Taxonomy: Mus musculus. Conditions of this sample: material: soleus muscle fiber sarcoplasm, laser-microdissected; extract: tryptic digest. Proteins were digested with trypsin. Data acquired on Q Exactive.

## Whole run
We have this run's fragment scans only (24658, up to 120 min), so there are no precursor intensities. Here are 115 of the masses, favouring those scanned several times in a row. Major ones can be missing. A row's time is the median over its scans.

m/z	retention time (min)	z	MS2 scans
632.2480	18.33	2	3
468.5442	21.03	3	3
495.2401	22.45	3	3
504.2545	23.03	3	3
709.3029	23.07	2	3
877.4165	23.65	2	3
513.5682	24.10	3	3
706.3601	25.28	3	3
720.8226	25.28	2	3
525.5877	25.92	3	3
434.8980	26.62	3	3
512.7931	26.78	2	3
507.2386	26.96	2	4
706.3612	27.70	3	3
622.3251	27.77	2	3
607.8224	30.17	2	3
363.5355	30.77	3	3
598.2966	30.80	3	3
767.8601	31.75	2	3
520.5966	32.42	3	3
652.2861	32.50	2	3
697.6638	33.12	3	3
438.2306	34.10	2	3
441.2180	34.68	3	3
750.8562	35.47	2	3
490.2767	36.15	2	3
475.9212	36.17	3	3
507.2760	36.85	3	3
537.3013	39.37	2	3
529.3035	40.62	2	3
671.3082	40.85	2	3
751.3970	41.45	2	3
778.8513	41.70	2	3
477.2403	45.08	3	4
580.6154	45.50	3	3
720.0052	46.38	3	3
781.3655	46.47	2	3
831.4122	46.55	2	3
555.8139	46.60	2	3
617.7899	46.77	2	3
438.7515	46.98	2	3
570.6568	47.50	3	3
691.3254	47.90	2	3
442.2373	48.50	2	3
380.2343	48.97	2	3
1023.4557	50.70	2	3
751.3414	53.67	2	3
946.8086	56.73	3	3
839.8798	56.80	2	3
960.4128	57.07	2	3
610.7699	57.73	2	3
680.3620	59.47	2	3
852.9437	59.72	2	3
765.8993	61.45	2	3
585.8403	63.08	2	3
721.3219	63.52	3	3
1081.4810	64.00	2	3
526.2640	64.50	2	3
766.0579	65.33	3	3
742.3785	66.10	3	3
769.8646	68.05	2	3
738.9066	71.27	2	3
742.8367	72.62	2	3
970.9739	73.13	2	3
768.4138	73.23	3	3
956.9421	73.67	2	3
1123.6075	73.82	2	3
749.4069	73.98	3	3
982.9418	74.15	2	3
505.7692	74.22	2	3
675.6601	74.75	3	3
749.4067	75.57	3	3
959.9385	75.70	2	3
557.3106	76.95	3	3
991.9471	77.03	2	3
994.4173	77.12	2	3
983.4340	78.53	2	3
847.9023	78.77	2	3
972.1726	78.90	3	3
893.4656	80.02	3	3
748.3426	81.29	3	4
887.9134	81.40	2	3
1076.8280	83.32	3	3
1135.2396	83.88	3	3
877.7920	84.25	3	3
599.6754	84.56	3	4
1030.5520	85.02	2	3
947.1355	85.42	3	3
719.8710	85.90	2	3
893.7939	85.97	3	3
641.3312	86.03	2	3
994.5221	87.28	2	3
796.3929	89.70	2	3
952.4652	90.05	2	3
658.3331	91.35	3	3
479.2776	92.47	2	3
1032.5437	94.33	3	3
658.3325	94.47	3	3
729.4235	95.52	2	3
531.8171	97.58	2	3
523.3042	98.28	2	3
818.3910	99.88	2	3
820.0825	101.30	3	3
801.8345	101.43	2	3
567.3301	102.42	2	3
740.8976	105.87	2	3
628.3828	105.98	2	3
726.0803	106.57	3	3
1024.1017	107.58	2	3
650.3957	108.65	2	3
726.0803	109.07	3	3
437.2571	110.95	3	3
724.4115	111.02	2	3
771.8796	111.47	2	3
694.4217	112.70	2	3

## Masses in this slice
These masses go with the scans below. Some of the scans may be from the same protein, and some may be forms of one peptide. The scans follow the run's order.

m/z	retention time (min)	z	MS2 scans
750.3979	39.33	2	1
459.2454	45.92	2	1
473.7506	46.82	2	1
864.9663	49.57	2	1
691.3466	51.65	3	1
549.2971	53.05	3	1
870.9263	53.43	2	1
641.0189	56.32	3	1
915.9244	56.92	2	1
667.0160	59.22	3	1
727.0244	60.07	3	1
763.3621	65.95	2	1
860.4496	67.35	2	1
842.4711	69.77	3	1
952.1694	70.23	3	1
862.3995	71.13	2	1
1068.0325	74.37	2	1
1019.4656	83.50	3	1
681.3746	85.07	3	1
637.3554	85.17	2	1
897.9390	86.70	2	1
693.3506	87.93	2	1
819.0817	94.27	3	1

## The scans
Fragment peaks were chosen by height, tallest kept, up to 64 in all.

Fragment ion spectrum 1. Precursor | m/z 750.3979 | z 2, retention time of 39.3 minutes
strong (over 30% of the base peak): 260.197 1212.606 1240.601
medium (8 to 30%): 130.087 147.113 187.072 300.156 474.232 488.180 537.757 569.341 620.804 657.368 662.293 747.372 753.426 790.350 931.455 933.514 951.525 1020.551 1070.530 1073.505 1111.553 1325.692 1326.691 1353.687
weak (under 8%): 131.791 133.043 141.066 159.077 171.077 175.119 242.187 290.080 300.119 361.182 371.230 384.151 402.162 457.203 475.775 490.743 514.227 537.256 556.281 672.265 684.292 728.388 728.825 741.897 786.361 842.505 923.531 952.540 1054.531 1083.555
Explained peaks: 147.113 = y1, 260.197 = y2, 747.372 = y6, 931.455 = y8, 657.368 = y11(2+), 187.072 = b2, 300.156 = b3, 569.341 = b5, 753.426 = b7, 951.525 = b9, 1111.553 = b10, 556.281 = b10(2+), 1240.601 = b11, 620.804 = b11(2+), 1353.687 = b12, 130.087 = y1-NH3, 242.187 = y2-H2O, 371.230 = y3-H2O, 1070.530 = y9-NH3, 933.514 = b9-H2O, 159.077 = a2, 923.531 = a9, 1212.606 = a11, 1325.692 = a12, 290.080 = C[+57.0215]E internal, 488.180 = PTC[+57.0215]E internal, 672.265 = PSPTC[+57.0215]E internal, 133.043 = imm. C(cam), 1326.691 = a12 iso1
Proposed sequence: GELLRPSPTC[+57.0215]EIK
ID confidence: 0.99
From: Titin (Ttn, A2ASS6)

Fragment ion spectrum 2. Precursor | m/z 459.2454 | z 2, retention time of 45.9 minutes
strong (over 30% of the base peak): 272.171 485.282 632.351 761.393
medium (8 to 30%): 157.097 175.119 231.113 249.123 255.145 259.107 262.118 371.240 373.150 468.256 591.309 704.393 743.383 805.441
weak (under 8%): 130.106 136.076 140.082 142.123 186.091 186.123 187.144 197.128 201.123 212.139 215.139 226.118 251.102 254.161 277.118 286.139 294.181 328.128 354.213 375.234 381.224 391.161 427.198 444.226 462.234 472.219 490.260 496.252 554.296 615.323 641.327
Explained peaks: 175.119 = y1, 272.171 = y2, 371.240 = y3, 485.282 = y4, 632.351 = y5, 761.393 = y6, 157.097 = b2, 286.139 = b3, 254.161 = y2-H2O, 255.145 = y2-NH3, 354.213 = y3-NH3, 468.256 = y4-NH3, 615.323 = y5-NH3, 197.128 = VP internal, 249.123 = EF-CO internal, 259.107 = EF-H2O internal, 262.118 = FN internal, 277.118 = EF internal, 373.150 = EFN-H2O internal, 391.161 = EFN internal
Proposed sequence: GVEFNVPR
ID confidence: 0.99
From: Titin (Ttn, A2ASS6)
Looks chimeric with: ITLTDVTR/2 at m/z 459.77, with 215.139 = b2, 375.234 = y3, 490.260 = y4, 591.309 = y5, 704.393 = y6, 805.441 = y7

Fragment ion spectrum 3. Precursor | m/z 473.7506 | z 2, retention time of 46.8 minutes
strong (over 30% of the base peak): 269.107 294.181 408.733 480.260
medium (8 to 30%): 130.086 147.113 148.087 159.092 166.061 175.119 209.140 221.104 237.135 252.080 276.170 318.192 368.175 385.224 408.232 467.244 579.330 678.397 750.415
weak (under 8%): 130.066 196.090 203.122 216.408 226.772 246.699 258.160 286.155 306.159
Explained peaks: 147.113 = y1, 294.181 = y2, 480.260 = y3, 579.330 = y4, 678.397 = y5, 408.232 = y6(2+), 269.107 = b2, 368.175 = b3, 467.244 = b4, 130.086 = y1-NH3, 276.170 = y2-H2O, 209.140 = HV-CO internal, 237.135 = HV internal, 258.160 = VW-CO internal, 286.155 = VW internal, 385.224 = VVW internal, 159.092 = imm. W
Proposed sequence: MHVVWFK
ID confidence: 0.99
From: Titin (Ttn, A2ASS6)

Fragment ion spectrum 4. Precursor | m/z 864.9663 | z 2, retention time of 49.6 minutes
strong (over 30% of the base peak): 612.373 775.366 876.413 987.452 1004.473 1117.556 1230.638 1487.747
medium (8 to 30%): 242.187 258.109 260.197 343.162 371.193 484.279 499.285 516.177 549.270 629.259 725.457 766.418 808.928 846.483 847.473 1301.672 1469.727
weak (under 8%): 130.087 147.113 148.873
Explained peaks: 147.113 = y1, 260.197 = y2, 549.270 = y4, 775.366 = y6, 876.413 = y7, 1004.473 = y8, 1117.556 = y9, 1230.638 = y10, 1301.672 = y11, 1487.747 = y13, 242.187 = b2, 499.285 = b5, 612.373 = b6, 725.457 = b7, 1469.727 = b13, 130.087 = y1-NH3, 987.452 = y8-NH3, 258.109 = GEA internal, 371.193 = GEAL internal, 516.177 = PEC[+57.0215]E internal, 629.259 = PEC[+57.0215]EI internal
Proposed sequence: LKGEALLQTPEC[+57.0215]EIK
ID confidence: 0.99
From: Titin (Ttn, A2ASS6)

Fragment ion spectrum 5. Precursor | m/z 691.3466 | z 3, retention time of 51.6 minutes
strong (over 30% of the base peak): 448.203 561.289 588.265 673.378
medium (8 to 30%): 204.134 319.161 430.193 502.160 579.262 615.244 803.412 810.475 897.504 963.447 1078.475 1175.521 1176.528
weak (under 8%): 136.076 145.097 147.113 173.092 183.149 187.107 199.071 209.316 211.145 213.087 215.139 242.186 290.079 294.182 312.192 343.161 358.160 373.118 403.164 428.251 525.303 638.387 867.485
Explained peaks: 147.113 = y1, 204.134 = y2, 319.161 = y3, 448.203 = y4, 561.289 = y5, 803.412 = y7, 963.447 = y8, 1078.475 = y9, 1175.521 = y10, 588.265 = y10(2+), 242.186 = b2, 428.251 = b4, 525.303 = b5, 638.387 = b6, 810.475 = b8, 897.504 = b9, 187.107 = y2-NH3, 430.193 = y4-H2O, 579.262 = y10-H2O(2+), 145.097 = TA-CO internal, 173.092 = TA internal, 183.149 = PL-CO internal, 211.145 = PL internal, 213.087 = PD internal, 215.139 = LT internal, 290.079 = C[+57.0215]E internal, 294.182 = PLT-H2O internal, 312.192 = PLT internal, 358.160 = IED internal, 373.118 = PDC[+57.0215] internal, 403.164 = C[+57.0215]EI internal, 502.160 = PDC[+57.0215]E internal, 615.244 = PDC[+57.0215]EI internal, 1176.528 = y10 iso1
Proposed sequence: LKGEPLTASPDC[+57.0215]EIIEDGK
ID confidence: 0.99
From: Titin (Ttn, A2ASS6)

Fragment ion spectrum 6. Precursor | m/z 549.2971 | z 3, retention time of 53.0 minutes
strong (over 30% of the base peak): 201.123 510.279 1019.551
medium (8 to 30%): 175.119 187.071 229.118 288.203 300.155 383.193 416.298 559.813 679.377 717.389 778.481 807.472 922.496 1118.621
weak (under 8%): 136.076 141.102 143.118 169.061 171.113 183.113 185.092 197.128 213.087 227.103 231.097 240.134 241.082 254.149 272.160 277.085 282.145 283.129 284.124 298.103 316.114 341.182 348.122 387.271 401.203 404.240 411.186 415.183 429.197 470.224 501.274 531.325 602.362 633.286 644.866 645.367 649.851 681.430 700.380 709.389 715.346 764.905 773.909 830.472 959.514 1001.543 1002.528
Explained peaks: 175.119 = y1, 288.203 = y2, 387.271 = y3, 679.377 = y5, 807.472 = y6, 404.240 = y6(2+), 922.496 = y7, 1019.551 = y8, 510.279 = y8(2+), 1118.621 = y9, 559.813 = y9(2+), 644.866 = y11(2+), 709.389 = y12(2+), 773.909 = y13(2+), 229.118 = b2, 415.183 = b4, 1001.543 = y8-H2O, 1002.528 = y8-NH3, 501.274 = y8-H2O(2+), 700.380 = y12-H2O(2+), 764.905 = y13-H2O(2+), 201.123 = a2, 143.118 = GI-CO internal, 169.061 = EG-H2O internal, 171.113 = GI internal, 185.092 = PD-CO internal, 187.071 = EG internal, 197.128 = VP internal, 213.087 = PD internal, 282.145 = EGI-H2O internal, 298.103 = EEG-H2O internal, 300.155 = EGI internal, 316.114 = EEG internal, 341.182 = PDK internal, 429.197 = EEGI internal, 470.224 = PDKE internal, 633.286 = PDKEY internal, 136.076 = imm. Y, 645.367 = y11(2+) iso1
Proposed sequence: VEEGIVPDKEYVLR
ID confidence: 0.99
From: Titin (Ttn, A2ASS6)

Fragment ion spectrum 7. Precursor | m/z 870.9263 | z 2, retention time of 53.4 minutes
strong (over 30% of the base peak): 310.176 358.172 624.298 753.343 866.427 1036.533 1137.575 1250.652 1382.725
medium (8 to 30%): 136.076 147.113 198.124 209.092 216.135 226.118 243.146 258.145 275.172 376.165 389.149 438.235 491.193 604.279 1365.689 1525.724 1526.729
Explained peaks: 147.113 = y1, 310.176 = y2, 624.298 = y5, 753.343 = y6, 866.427 = y7, 1036.533 = y9, 1137.575 = y10, 1250.652 = y11, 1365.689 = y12, 1525.724 = y13, 216.135 = b2, 376.165 = b3, 491.193 = b4, 604.279 = b5, 198.124 = b2-H2O, 389.149 = C[+57.0215]DI internal, 136.076 = imm. Y, 1526.729 = y13 iso1
Proposed sequence: SKC[+57.0215]DITGLIEGQEYK
ID confidence: 0.99
From: Titin (Ttn, A2ASS6)

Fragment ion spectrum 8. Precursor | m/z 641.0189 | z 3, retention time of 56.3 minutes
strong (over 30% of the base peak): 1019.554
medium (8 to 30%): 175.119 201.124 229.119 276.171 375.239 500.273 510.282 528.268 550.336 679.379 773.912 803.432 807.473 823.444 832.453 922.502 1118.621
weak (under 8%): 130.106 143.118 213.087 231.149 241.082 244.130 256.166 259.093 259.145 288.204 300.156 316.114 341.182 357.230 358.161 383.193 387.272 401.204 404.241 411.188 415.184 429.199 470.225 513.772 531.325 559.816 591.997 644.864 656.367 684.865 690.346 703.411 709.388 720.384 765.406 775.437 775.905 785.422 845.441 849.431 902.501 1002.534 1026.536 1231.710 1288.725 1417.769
Against scan 6, the neutral mass is about 275.17 Da heavier. The peaks in common include scan 6's y7, y8, y8(2+), y9, y9(2+), y11(2+), y12(2+) and y13(2+). Moved by the same mass: scan 6's b4 to 690.346 (b6 here).
Explained peaks: 175.119 = y1, 288.204 = y2, 387.272 = y3, 550.336 = y4, 679.379 = y5, 807.473 = y6, 404.241 = y6(2+), 922.502 = y7, 1019.554 = y8, 510.282 = y8(2+), 1118.621 = y9, 559.816 = y9(2+), 1231.710 = y10, 1288.725 = y11, 644.864 = y11(2+), 1417.769 = y12, 709.388 = y12(2+), 773.912 = y13(2+), 823.444 = y14(2+), 591.997 = y15(3+), 276.171 = b2, 375.239 = b3, 690.346 = b6, 803.432 = b7, 902.501 = b8, 1002.534 = y8-NH3, 259.145 = b2-NH3, 357.230 = b3-H2O, 244.130 = b4-NH3(2+), 785.422 = b7-H2O, 775.437 = a7, 201.124 = VE-CO internal, 213.087 = PD internal, 229.119 = VE internal, 241.082 = EE-H2O internal, 259.093 = EE internal, 300.156 = EGI internal, 316.114 = EEG internal, 341.182 = PDK internal, 358.161 = VEE internal, 415.184 = VEEG internal, 429.199 = EEGI internal, 470.225 = PDKE internal
Proposed sequence: FKVEEGIVPDKEYVLR
ID confidence: 0.99
From: Titin (Ttn, A2ASS6)

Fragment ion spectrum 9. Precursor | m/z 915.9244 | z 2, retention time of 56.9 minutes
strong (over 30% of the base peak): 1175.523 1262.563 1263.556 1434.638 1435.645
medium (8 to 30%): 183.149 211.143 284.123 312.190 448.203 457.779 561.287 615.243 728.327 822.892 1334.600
Against scan 5, this peptide measures about 241.18 Da lighter. The peaks in common include scan 5's y4, y5 and y10. Shifted by that mass: that scan's b5 to 284.123 (b3 here).
Explained peaks: 448.203 = y4, 561.287 = y5, 1175.523 = y10, 1262.563 = y11, 1434.638 = y13, 822.892 = y15(2+), 284.123 = b3, 183.149 = PL-CO internal, 211.143 = PL internal, 312.190 = PLT internal, 615.243 = PDC[+57.0215]EI internal, 728.327 = PDC[+57.0215]EII internal, 1263.556 = y11 iso1, 1435.645 = y13 iso1
Proposed sequence: GEPLTASPDC[+57.0215]EIIEDGK
ID confidence: 0.90
From: Titin (Ttn, A2ASS6)

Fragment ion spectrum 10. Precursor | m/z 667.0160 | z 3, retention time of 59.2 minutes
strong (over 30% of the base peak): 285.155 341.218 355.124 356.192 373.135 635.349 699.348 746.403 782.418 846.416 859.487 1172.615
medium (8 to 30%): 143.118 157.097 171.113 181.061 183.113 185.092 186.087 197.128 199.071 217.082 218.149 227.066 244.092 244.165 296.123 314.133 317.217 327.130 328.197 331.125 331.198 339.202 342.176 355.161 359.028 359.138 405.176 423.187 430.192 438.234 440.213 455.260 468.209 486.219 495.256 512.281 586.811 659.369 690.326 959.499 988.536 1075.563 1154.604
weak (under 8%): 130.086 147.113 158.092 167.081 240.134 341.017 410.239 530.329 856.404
Explained peaks: 147.113 = y1, 218.149 = y2, 317.217 = y3, 530.329 = y5, 659.369 = y6, 746.403 = y7, 859.487 = y8, 988.536 = y9, 1075.563 = y10, 1172.615 = y11, 586.811 = y11(2+), 171.113 = b2, 285.155 = b3, 356.192 = b4, 455.260 = b5, 512.281 = b6, 130.086 = y1-NH3, 1154.604 = y11-H2O, 438.234 = b5-NH3, 495.256 = b6-NH3, 143.118 = a2, 328.197 = a4, 296.123 = SEP-H2O internal, 314.133 = SEP internal, 331.125 = SEN internal, 342.176 = NAVG internal, 430.192 = SENV internal
Proposed sequence: AVNAVGVSEPSEISENVVAK
ID confidence: 0.99
From: Titin (Ttn, A2ASS6)
Looks chimeric with: EDQIFPM[+15.9949]NPPK/2 at m/z 666.32, with 244.165 = y2, 341.218 = y3, 373.135 = b3, 486.219 = b4, 699.348 = y6, 846.416 = y7, 959.499 = y8

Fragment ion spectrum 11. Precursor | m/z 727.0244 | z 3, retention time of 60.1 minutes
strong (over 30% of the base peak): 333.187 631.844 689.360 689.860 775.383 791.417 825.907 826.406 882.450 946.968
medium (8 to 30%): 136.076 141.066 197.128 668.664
Explained peaks: -
Proposed sequence: unidentified

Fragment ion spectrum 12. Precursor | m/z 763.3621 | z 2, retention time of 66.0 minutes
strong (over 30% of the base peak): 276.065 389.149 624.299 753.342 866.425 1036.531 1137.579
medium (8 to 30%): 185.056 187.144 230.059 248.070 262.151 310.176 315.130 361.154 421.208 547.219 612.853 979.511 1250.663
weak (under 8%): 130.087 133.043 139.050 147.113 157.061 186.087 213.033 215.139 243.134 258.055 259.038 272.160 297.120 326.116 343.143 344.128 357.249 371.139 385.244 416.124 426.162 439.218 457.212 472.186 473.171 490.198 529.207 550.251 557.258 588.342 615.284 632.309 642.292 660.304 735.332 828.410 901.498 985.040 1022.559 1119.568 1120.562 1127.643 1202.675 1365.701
Relative to scan 7, the neutral mass is about 215.13 Da lighter. Shared peaks include that scan's y2, y5, y6, y7, y9, y10, y11 and y12. Moved by the same mass: scan 7's b4 to 276.065 (b2 here), b5 to 389.149 (b3 here).
Explained peaks: 147.113 = y1, 310.176 = y2, 439.218 = y3, 624.299 = y5, 753.342 = y6, 866.425 = y7, 979.511 = y8, 1036.531 = y9, 1137.579 = y10, 1250.663 = y11, 1365.701 = y12, 276.065 = b2, 389.149 = b3, 490.198 = b4, 547.219 = b5, 660.304 = b6, 130.087 = y1-NH3, 421.208 = y3-H2O, 550.251 = y4-NH3, 735.332 = y6-H2O, 1119.568 = y10-H2O, 1120.562 = y10-NH3, 258.055 = b2-H2O, 371.139 = b3-H2O, 472.186 = b4-H2O, 529.207 = b5-H2O, 642.292 = b6-H2O, 133.043 = a1, 248.070 = a2, 361.154 = a3, 632.309 = a6, 186.087 = GQ internal, 187.144 = IT-CO internal, 215.139 = IT internal, 243.134 = IE internal, 272.160 = ITG internal, 297.120 = EGQ-H2O internal, 315.130 = EGQ internal, 385.244 = ITGL internal
Proposed sequence: C[+57.0215]DITGLIEGQEYK
ID confidence: 0.99
From: Titin (Ttn, A2ASS6)

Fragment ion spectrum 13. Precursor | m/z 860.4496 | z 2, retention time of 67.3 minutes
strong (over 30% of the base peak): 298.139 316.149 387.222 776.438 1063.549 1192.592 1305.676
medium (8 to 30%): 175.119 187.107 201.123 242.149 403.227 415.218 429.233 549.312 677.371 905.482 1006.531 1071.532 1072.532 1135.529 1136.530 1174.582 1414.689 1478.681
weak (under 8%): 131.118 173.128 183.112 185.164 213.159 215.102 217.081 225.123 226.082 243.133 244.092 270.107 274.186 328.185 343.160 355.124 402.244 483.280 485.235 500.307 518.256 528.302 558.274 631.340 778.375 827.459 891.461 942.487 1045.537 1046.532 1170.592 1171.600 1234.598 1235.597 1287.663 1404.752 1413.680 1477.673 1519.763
Explained peaks: 175.119 = y1, 274.186 = y2, 402.244 = y3, 549.312 = y4, 677.371 = y5, 776.438 = y6, 905.482 = y7, 1006.531 = y8, 1063.549 = y9, 1192.592 = y10, 1305.676 = y11, 1404.752 = y12, 1519.763 = y13, 201.123 = b2, 316.149 = b3, 415.218 = b4, 528.302 = b5, 1045.537 = y9-H2O, 1046.532 = y9-NH3, 1174.582 = y10-H2O, 1287.663 = y11-H2O, 183.112 = b2-H2O, 298.139 = b3-H2O, 173.128 = a2, 387.222 = a4, 500.307 = a5, 185.164 = VI-CO internal, 187.107 = DV-CO internal, 213.159 = VI internal, 215.102 = DV internal, 217.081 = TD internal, 225.123 = IE-H2O internal, 243.133 = IE internal, 328.185 = DVI internal, 429.233 = TDVI internal
Proposed sequence: VTDVIEGTEVQFQVR
ID confidence: 0.99
From: Titin (Ttn, A2ASS6)

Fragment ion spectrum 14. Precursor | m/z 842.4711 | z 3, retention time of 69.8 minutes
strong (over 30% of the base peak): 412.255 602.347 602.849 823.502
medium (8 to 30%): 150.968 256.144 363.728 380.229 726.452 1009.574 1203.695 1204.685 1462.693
Explained peaks: 726.452 = y7, 363.728 = y7(2+), 823.502 = y8, 412.255 = y8(2+), 1009.574 = y9, 1203.695 = y11, 602.347 = y11(2+), 380.229 = PPGK internal, 602.849 = y11(2+) iso1
Proposed sequence: STEPILIKDPIDPPWPPGKPTVK
ID confidence: 0.60
From: Titin (Ttn, A2ASS6), if the peptide is right

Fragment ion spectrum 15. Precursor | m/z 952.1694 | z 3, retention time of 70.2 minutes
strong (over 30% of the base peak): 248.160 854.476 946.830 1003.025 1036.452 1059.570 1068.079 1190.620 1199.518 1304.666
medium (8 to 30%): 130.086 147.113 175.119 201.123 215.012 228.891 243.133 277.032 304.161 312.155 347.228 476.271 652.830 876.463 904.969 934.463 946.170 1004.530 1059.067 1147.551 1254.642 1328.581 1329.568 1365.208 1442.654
Explained peaks: 147.113 = y1, 248.160 = y2, 347.228 = y3, 476.271 = y4, 854.476 = y16(2+), 1068.079 = y20(2+), 1147.551 = b10, 1059.067 = b20(2+), 1254.642 = b23(2+), 130.086 = y1-NH3, 1059.570 = y20-NH3(2+), 946.170 = p-H2O(3+)
Proposed sequence: KGFC[+57.0215]QVNVVDRPGPPVGPVIFDEVTK
ID confidence: 0.90
From: Titin (Ttn, A2ASS6)

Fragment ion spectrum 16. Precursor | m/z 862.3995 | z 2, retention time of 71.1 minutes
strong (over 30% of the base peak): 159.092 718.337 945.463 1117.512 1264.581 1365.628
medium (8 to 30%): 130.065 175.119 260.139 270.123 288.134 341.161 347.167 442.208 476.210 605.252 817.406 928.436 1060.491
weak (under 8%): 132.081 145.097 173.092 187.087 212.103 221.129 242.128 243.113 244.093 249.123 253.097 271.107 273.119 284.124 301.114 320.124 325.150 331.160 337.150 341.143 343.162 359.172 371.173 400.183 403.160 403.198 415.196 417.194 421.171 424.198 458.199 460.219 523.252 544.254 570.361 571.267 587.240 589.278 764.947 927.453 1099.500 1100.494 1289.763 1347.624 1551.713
Explained peaks: 175.119 = y1, 347.167 = y3, 476.210 = y4, 605.252 = y5, 718.337 = y6, 817.406 = y7, 945.463 = y8, 1060.491 = y9, 1117.512 = y10, 1264.581 = y11, 1365.628 = y12, 1551.713 = y13, 173.092 = b2, 359.172 = b3, 460.219 = b4, 273.119 = y2-NH3, 458.199 = y4-H2O, 587.240 = y5-H2O, 927.453 = y8-H2O, 928.436 = y8-NH3, 1099.500 = y10-H2O, 1100.494 = y10-NH3, 1347.624 = y12-H2O, 341.161 = b3-H2O, 442.208 = b4-H2O, 589.278 = b5-H2O, 145.097 = a2, 221.129 = TF-CO internal, 244.093 = DQ internal, 249.123 = TF internal, 260.139 = TW-CO internal, 270.123 = TW-H2O internal, 288.134 = TW internal, 301.114 = GDQ internal, 320.124 = FGD internal, 343.162 = DQV internal, 400.183 = GDQV internal, 421.171 = TFGD internal, 159.092 = imm. W
Proposed sequence: ATWTFGDQVLEEGDR
ID confidence: 0.99
From: Titin (Ttn, A2ASS6)

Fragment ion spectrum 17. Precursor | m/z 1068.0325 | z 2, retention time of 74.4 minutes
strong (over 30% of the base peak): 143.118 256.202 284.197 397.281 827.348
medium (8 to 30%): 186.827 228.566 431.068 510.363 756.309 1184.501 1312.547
Explained peaks: 756.309 = y6, 827.348 = y7, 1184.501 = y10, 1312.547 = y11, 284.197 = b2, 397.281 = b3, 510.363 = b4, 143.118 = a1, 256.202 = a2
Proposed sequence: [+57.0215]-ILIIQNAQLEDAGSYNC[+57.0215]R
ID confidence: 0.40
From: Titin (Ttn, A2ASS6), if the peptide is right

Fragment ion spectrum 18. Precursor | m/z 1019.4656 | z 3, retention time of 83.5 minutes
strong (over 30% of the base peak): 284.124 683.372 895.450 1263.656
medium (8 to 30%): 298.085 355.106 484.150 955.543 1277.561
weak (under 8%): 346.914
Explained peaks: 683.372 = y6, 895.450 = y8, 1263.656 = y12, 284.124 = PGE internal
Proposed sequence: C[+57.0215]GPGEPAYTDEPVNM[+15.9949]SAPATVPDPPENVK at M+1
ID confidence: 0.20
Other candidates: C[+57.0215]GP[+15.9949]GEPAYTDEPVNMSAPATVPDPPENVK at M+1 (0.15); C[+57.0215]GPGEP[+15.9949]AYTDEPVNMSAPATVPDPPENVK at M+1 (0.10); C[+57.0215]GPGEPAYTDEP[+15.9949]VNMSAPATVPDPPENVK at M+1 (0.10)
The site of the modification is ambiguous.
From: Titin (Ttn, A2ASS6), if the peptide is right

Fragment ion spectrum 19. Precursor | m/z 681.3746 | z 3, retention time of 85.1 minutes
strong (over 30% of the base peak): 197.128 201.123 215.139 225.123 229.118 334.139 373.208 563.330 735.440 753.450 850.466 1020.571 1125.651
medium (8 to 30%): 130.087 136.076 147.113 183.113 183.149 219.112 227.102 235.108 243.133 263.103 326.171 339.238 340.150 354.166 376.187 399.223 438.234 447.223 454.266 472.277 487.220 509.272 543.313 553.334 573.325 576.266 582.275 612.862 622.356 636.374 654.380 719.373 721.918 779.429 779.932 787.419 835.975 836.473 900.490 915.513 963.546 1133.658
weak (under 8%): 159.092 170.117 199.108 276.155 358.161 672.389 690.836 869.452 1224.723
Explained peaks: 147.113 = y1, 276.155 = y2, 373.208 = y3, 472.277 = y4, 573.325 = y5, 672.389 = y6, 787.419 = y7, 915.513 = y8, 1125.651 = y10, 563.330 = y10(2+), 1224.723 = y11, 612.862 = y11(2+), 721.918 = y13(2+), 779.429 = y14(2+), 835.975 = y15(2+), 900.490 = y16(2+), 243.133 = b2, 130.087 = y1-NH3, 454.266 = y4-H2O, 654.380 = y6-H2O, 225.123 = b2-H2O, 354.166 = b3-H2O, 582.275 = b5-H2O, 215.139 = a2, 183.113 = VT-H2O internal, 197.128 = VP internal, 199.108 = PE-CO internal, 201.123 = VT internal, 219.112 = FA internal, 227.102 = PE internal, 235.108 = DF-CO internal, 263.103 = DF internal, 326.171 = VPE internal, 334.139 = DFA internal, 339.238 = PLK internal, 340.150 = ELD-H2O internal, 358.161 = ELD internal, 376.187 = LDF internal, 447.223 = LDFA internal, 553.334 = PLKDV internal, 779.932 = y14(2+) iso1, 836.473 = y15(2+) iso1
Proposed sequence: EIELDFAVPLKDVTVPEK
ID confidence: 0.99
From: Titin (Ttn, A2ASS6)
Looks chimeric with: VELGIDLLAYGAK/2 at m/z 681.39, with 229.118 = b2, 399.223 = b4, 438.234 = y4, 509.272 = y5, 622.356 = y6, 735.440 = y7, 850.466 = y8, 963.546 = y9, 1020.571 = y10, 1133.658 = y11

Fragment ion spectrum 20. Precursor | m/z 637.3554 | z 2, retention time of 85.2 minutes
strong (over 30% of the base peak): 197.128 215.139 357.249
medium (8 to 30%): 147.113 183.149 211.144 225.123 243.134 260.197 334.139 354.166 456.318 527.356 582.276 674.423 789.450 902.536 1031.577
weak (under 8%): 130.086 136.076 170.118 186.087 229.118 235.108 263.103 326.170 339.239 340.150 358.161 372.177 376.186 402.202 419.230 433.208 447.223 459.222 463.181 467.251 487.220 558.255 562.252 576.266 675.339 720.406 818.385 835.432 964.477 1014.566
Compared with scan 19, the neutral mass is about 768.41 Da lighter. Recurring here: scan 19's b2 and y1. Shifted by that mass: that scan's y10 to 357.249 (y3 here), y11 to 456.318 (y4 here).
Explained peaks: 147.113 = y1, 260.197 = y2, 357.249 = y3, 456.318 = y4, 527.356 = y5, 674.423 = y6, 789.450 = y7, 902.536 = y8, 1031.577 = y9, 243.134 = b2, 372.177 = b3, 818.385 = b7, 130.086 = y1-NH3, 339.239 = y3-H2O, 225.123 = b2-H2O, 354.166 = b3-H2O, 467.251 = b4-H2O, 582.276 = b5-H2O, 215.139 = a2, 183.149 = PL-CO internal, 197.128 = VP internal, 211.144 = PL internal, 229.118 = LD internal, 235.108 = DF-CO internal, 263.103 = DF internal, 334.139 = DFA internal, 340.150 = ELD-H2O internal, 358.161 = ELD internal, 376.186 = LDF internal, 433.208 = DFAV internal, 447.223 = LDFA internal
Proposed sequence: EIELDFAVPLK
ID confidence: 0.99
From: Titin (Ttn, A2ASS6)

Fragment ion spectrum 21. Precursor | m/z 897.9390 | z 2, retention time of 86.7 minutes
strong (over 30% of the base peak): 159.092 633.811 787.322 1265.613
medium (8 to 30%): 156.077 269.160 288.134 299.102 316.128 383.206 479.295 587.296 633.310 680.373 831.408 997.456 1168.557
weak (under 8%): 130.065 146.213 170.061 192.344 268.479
Explained peaks: 156.077 = y1, 269.160 = y2, 479.295 = y4, 680.373 = y7, 1168.557 = y11, 1265.613 = y12, 633.310 = y12(2+), 383.206 = b3-H2O, 288.134 = TW internal, 316.128 = WE internal, 159.092 = imm. W, 633.811 = y12(2+) iso1
Proposed sequence: LTWEPPEFDGGSPILH
ID confidence: 0.90
From: Titin (Ttn, A2ASS6)

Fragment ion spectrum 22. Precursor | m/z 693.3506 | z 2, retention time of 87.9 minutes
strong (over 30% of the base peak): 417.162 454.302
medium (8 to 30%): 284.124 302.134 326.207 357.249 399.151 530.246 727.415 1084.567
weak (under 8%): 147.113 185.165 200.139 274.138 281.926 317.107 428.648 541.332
Explained peaks: 147.113 = y1, 357.249 = y3, 454.302 = y4, 541.332 = y5, 727.415 = y6, 1084.567 = y9, 302.134 = b3, 417.162 = b4, 530.246 = b5, 284.124 = b3-H2O, 399.151 = b4-H2O, 274.138 = a3
Proposed sequence: [+27.9949]-SSVDLEWSPPLK
ID confidence: 0.85
From: Titin (Ttn, A2ASS6)

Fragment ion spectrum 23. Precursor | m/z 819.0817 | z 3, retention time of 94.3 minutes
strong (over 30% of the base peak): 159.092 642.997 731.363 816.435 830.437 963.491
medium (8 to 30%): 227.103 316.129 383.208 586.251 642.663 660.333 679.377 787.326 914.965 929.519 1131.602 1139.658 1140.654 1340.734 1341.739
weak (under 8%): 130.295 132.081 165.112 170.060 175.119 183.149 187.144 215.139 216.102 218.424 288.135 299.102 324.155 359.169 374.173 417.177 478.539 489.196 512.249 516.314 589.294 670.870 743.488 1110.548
Relative to scan 21, the neutral mass is about 660.36 Da heavier. Shifted by that mass, divided by the ion's charge: scan 21's y1 to 816.435 (y6 here), y2 to 929.519 (y7 here), y4 to 1139.658 (y9 here), y7 to 1340.734 (y12 here), y12(2+) to 963.491 (y17(2+) here).
Explained peaks: 175.119 = y1, 516.314 = y4, 679.377 = y5, 816.435 = y6, 929.519 = y7, 1139.658 = y9, 1340.734 = y12, 670.870 = y12(2+), 914.965 = y16(2+), 963.491 = y17(2+), 215.139 = b2, 383.208 = b3-H2O, 512.249 = b4-H2O, 187.144 = a2, 227.103 = EP internal, 288.135 = TW internal, 316.129 = WE internal, 324.155 = EPP internal, 374.173 = PEF internal, 417.177 = TWE internal, 489.196 = PEFD internal, 586.251 = PPEFD internal, 159.092 = imm. W, 1140.654 = y9 iso1, 1341.739 = y12 iso1
Proposed sequence: LTWEPPEFDGGSPILHYVLER
ID confidence: 0.99
From: Titin (Ttn, A2ASS6)

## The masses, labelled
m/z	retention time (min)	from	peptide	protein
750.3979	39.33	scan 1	GELLRPSPTC[+57.0215]EIK	Ttn
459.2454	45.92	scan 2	GVEFNVPR	Ttn
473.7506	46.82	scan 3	MHVVWFK	Ttn
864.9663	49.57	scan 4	LKGEALLQTPEC[+57.0215]EIK	Ttn
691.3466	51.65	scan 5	LKGEPLTASPDC[+57.0215]EIIEDGK	Ttn
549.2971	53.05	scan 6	VEEGIVPDKEYVLR	Ttn
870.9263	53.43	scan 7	SKC[+57.0215]DITGLIEGQEYK	Ttn
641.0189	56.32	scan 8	FKVEEGIVPDKEYVLR	Ttn
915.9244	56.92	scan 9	GEPLTASPDC[+57.0215]EIIEDGK	Ttn
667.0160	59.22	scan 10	AVNAVGVSEPSEISENVVAK	Ttn
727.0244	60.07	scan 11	unknown	-
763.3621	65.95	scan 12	C[+57.0215]DITGLIEGQEYK	Ttn
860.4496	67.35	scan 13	VTDVIEGTEVQFQVR	Ttn
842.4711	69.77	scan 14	STEPILIKDPIDPPWPPGKPTVK (uncertain)	Ttn, if the peptide is right
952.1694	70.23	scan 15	KGFC[+57.0215]QVNVVDRPGPPVGPVIFDEVTK	Ttn
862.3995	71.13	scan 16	ATWTFGDQVLEEGDR	Ttn
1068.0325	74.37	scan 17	[+57.0215]-ILIIQNAQLEDAGSYNC[+57.0215]R (only a guess)	Ttn, if the peptide is right
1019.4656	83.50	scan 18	C[+57.0215]GPGEPAYTDEPVNM[+15.9949]SAPATVPDPPENVK at M+1 (only a guess)	Ttn, if the peptide is right
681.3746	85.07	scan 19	EIELDFAVPLKDVTVPEK	Ttn
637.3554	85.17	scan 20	EIELDFAVPLK	Ttn
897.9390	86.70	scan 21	LTWEPPEFDGGSPILH	Ttn
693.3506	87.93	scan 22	[+27.9949]-SSVDLEWSPPLK	Ttn
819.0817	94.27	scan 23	LTWEPPEFDGGSPILHYVLER	Ttn

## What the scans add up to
- Scans 1, 2, 3, 4, 5, 6, 7, 8, 9, 10, 12, 13, 15, 16, 19, 20, 21, 22 and 23: 19 peptides of Titin (Ttn, A2ASS6). These scans cover residues 13222-13234, 13272-13289, 13391-13397, 13574-13592, 13930-13944, 15215-15229, 16034-16048, 16133-16148, 16151-16170, 16287-16307, 17041-17055, 17449-17456, 18224-18235 and 18690-18715 of its 35213 residues. Scans 14, 17 and 18 may belong here too.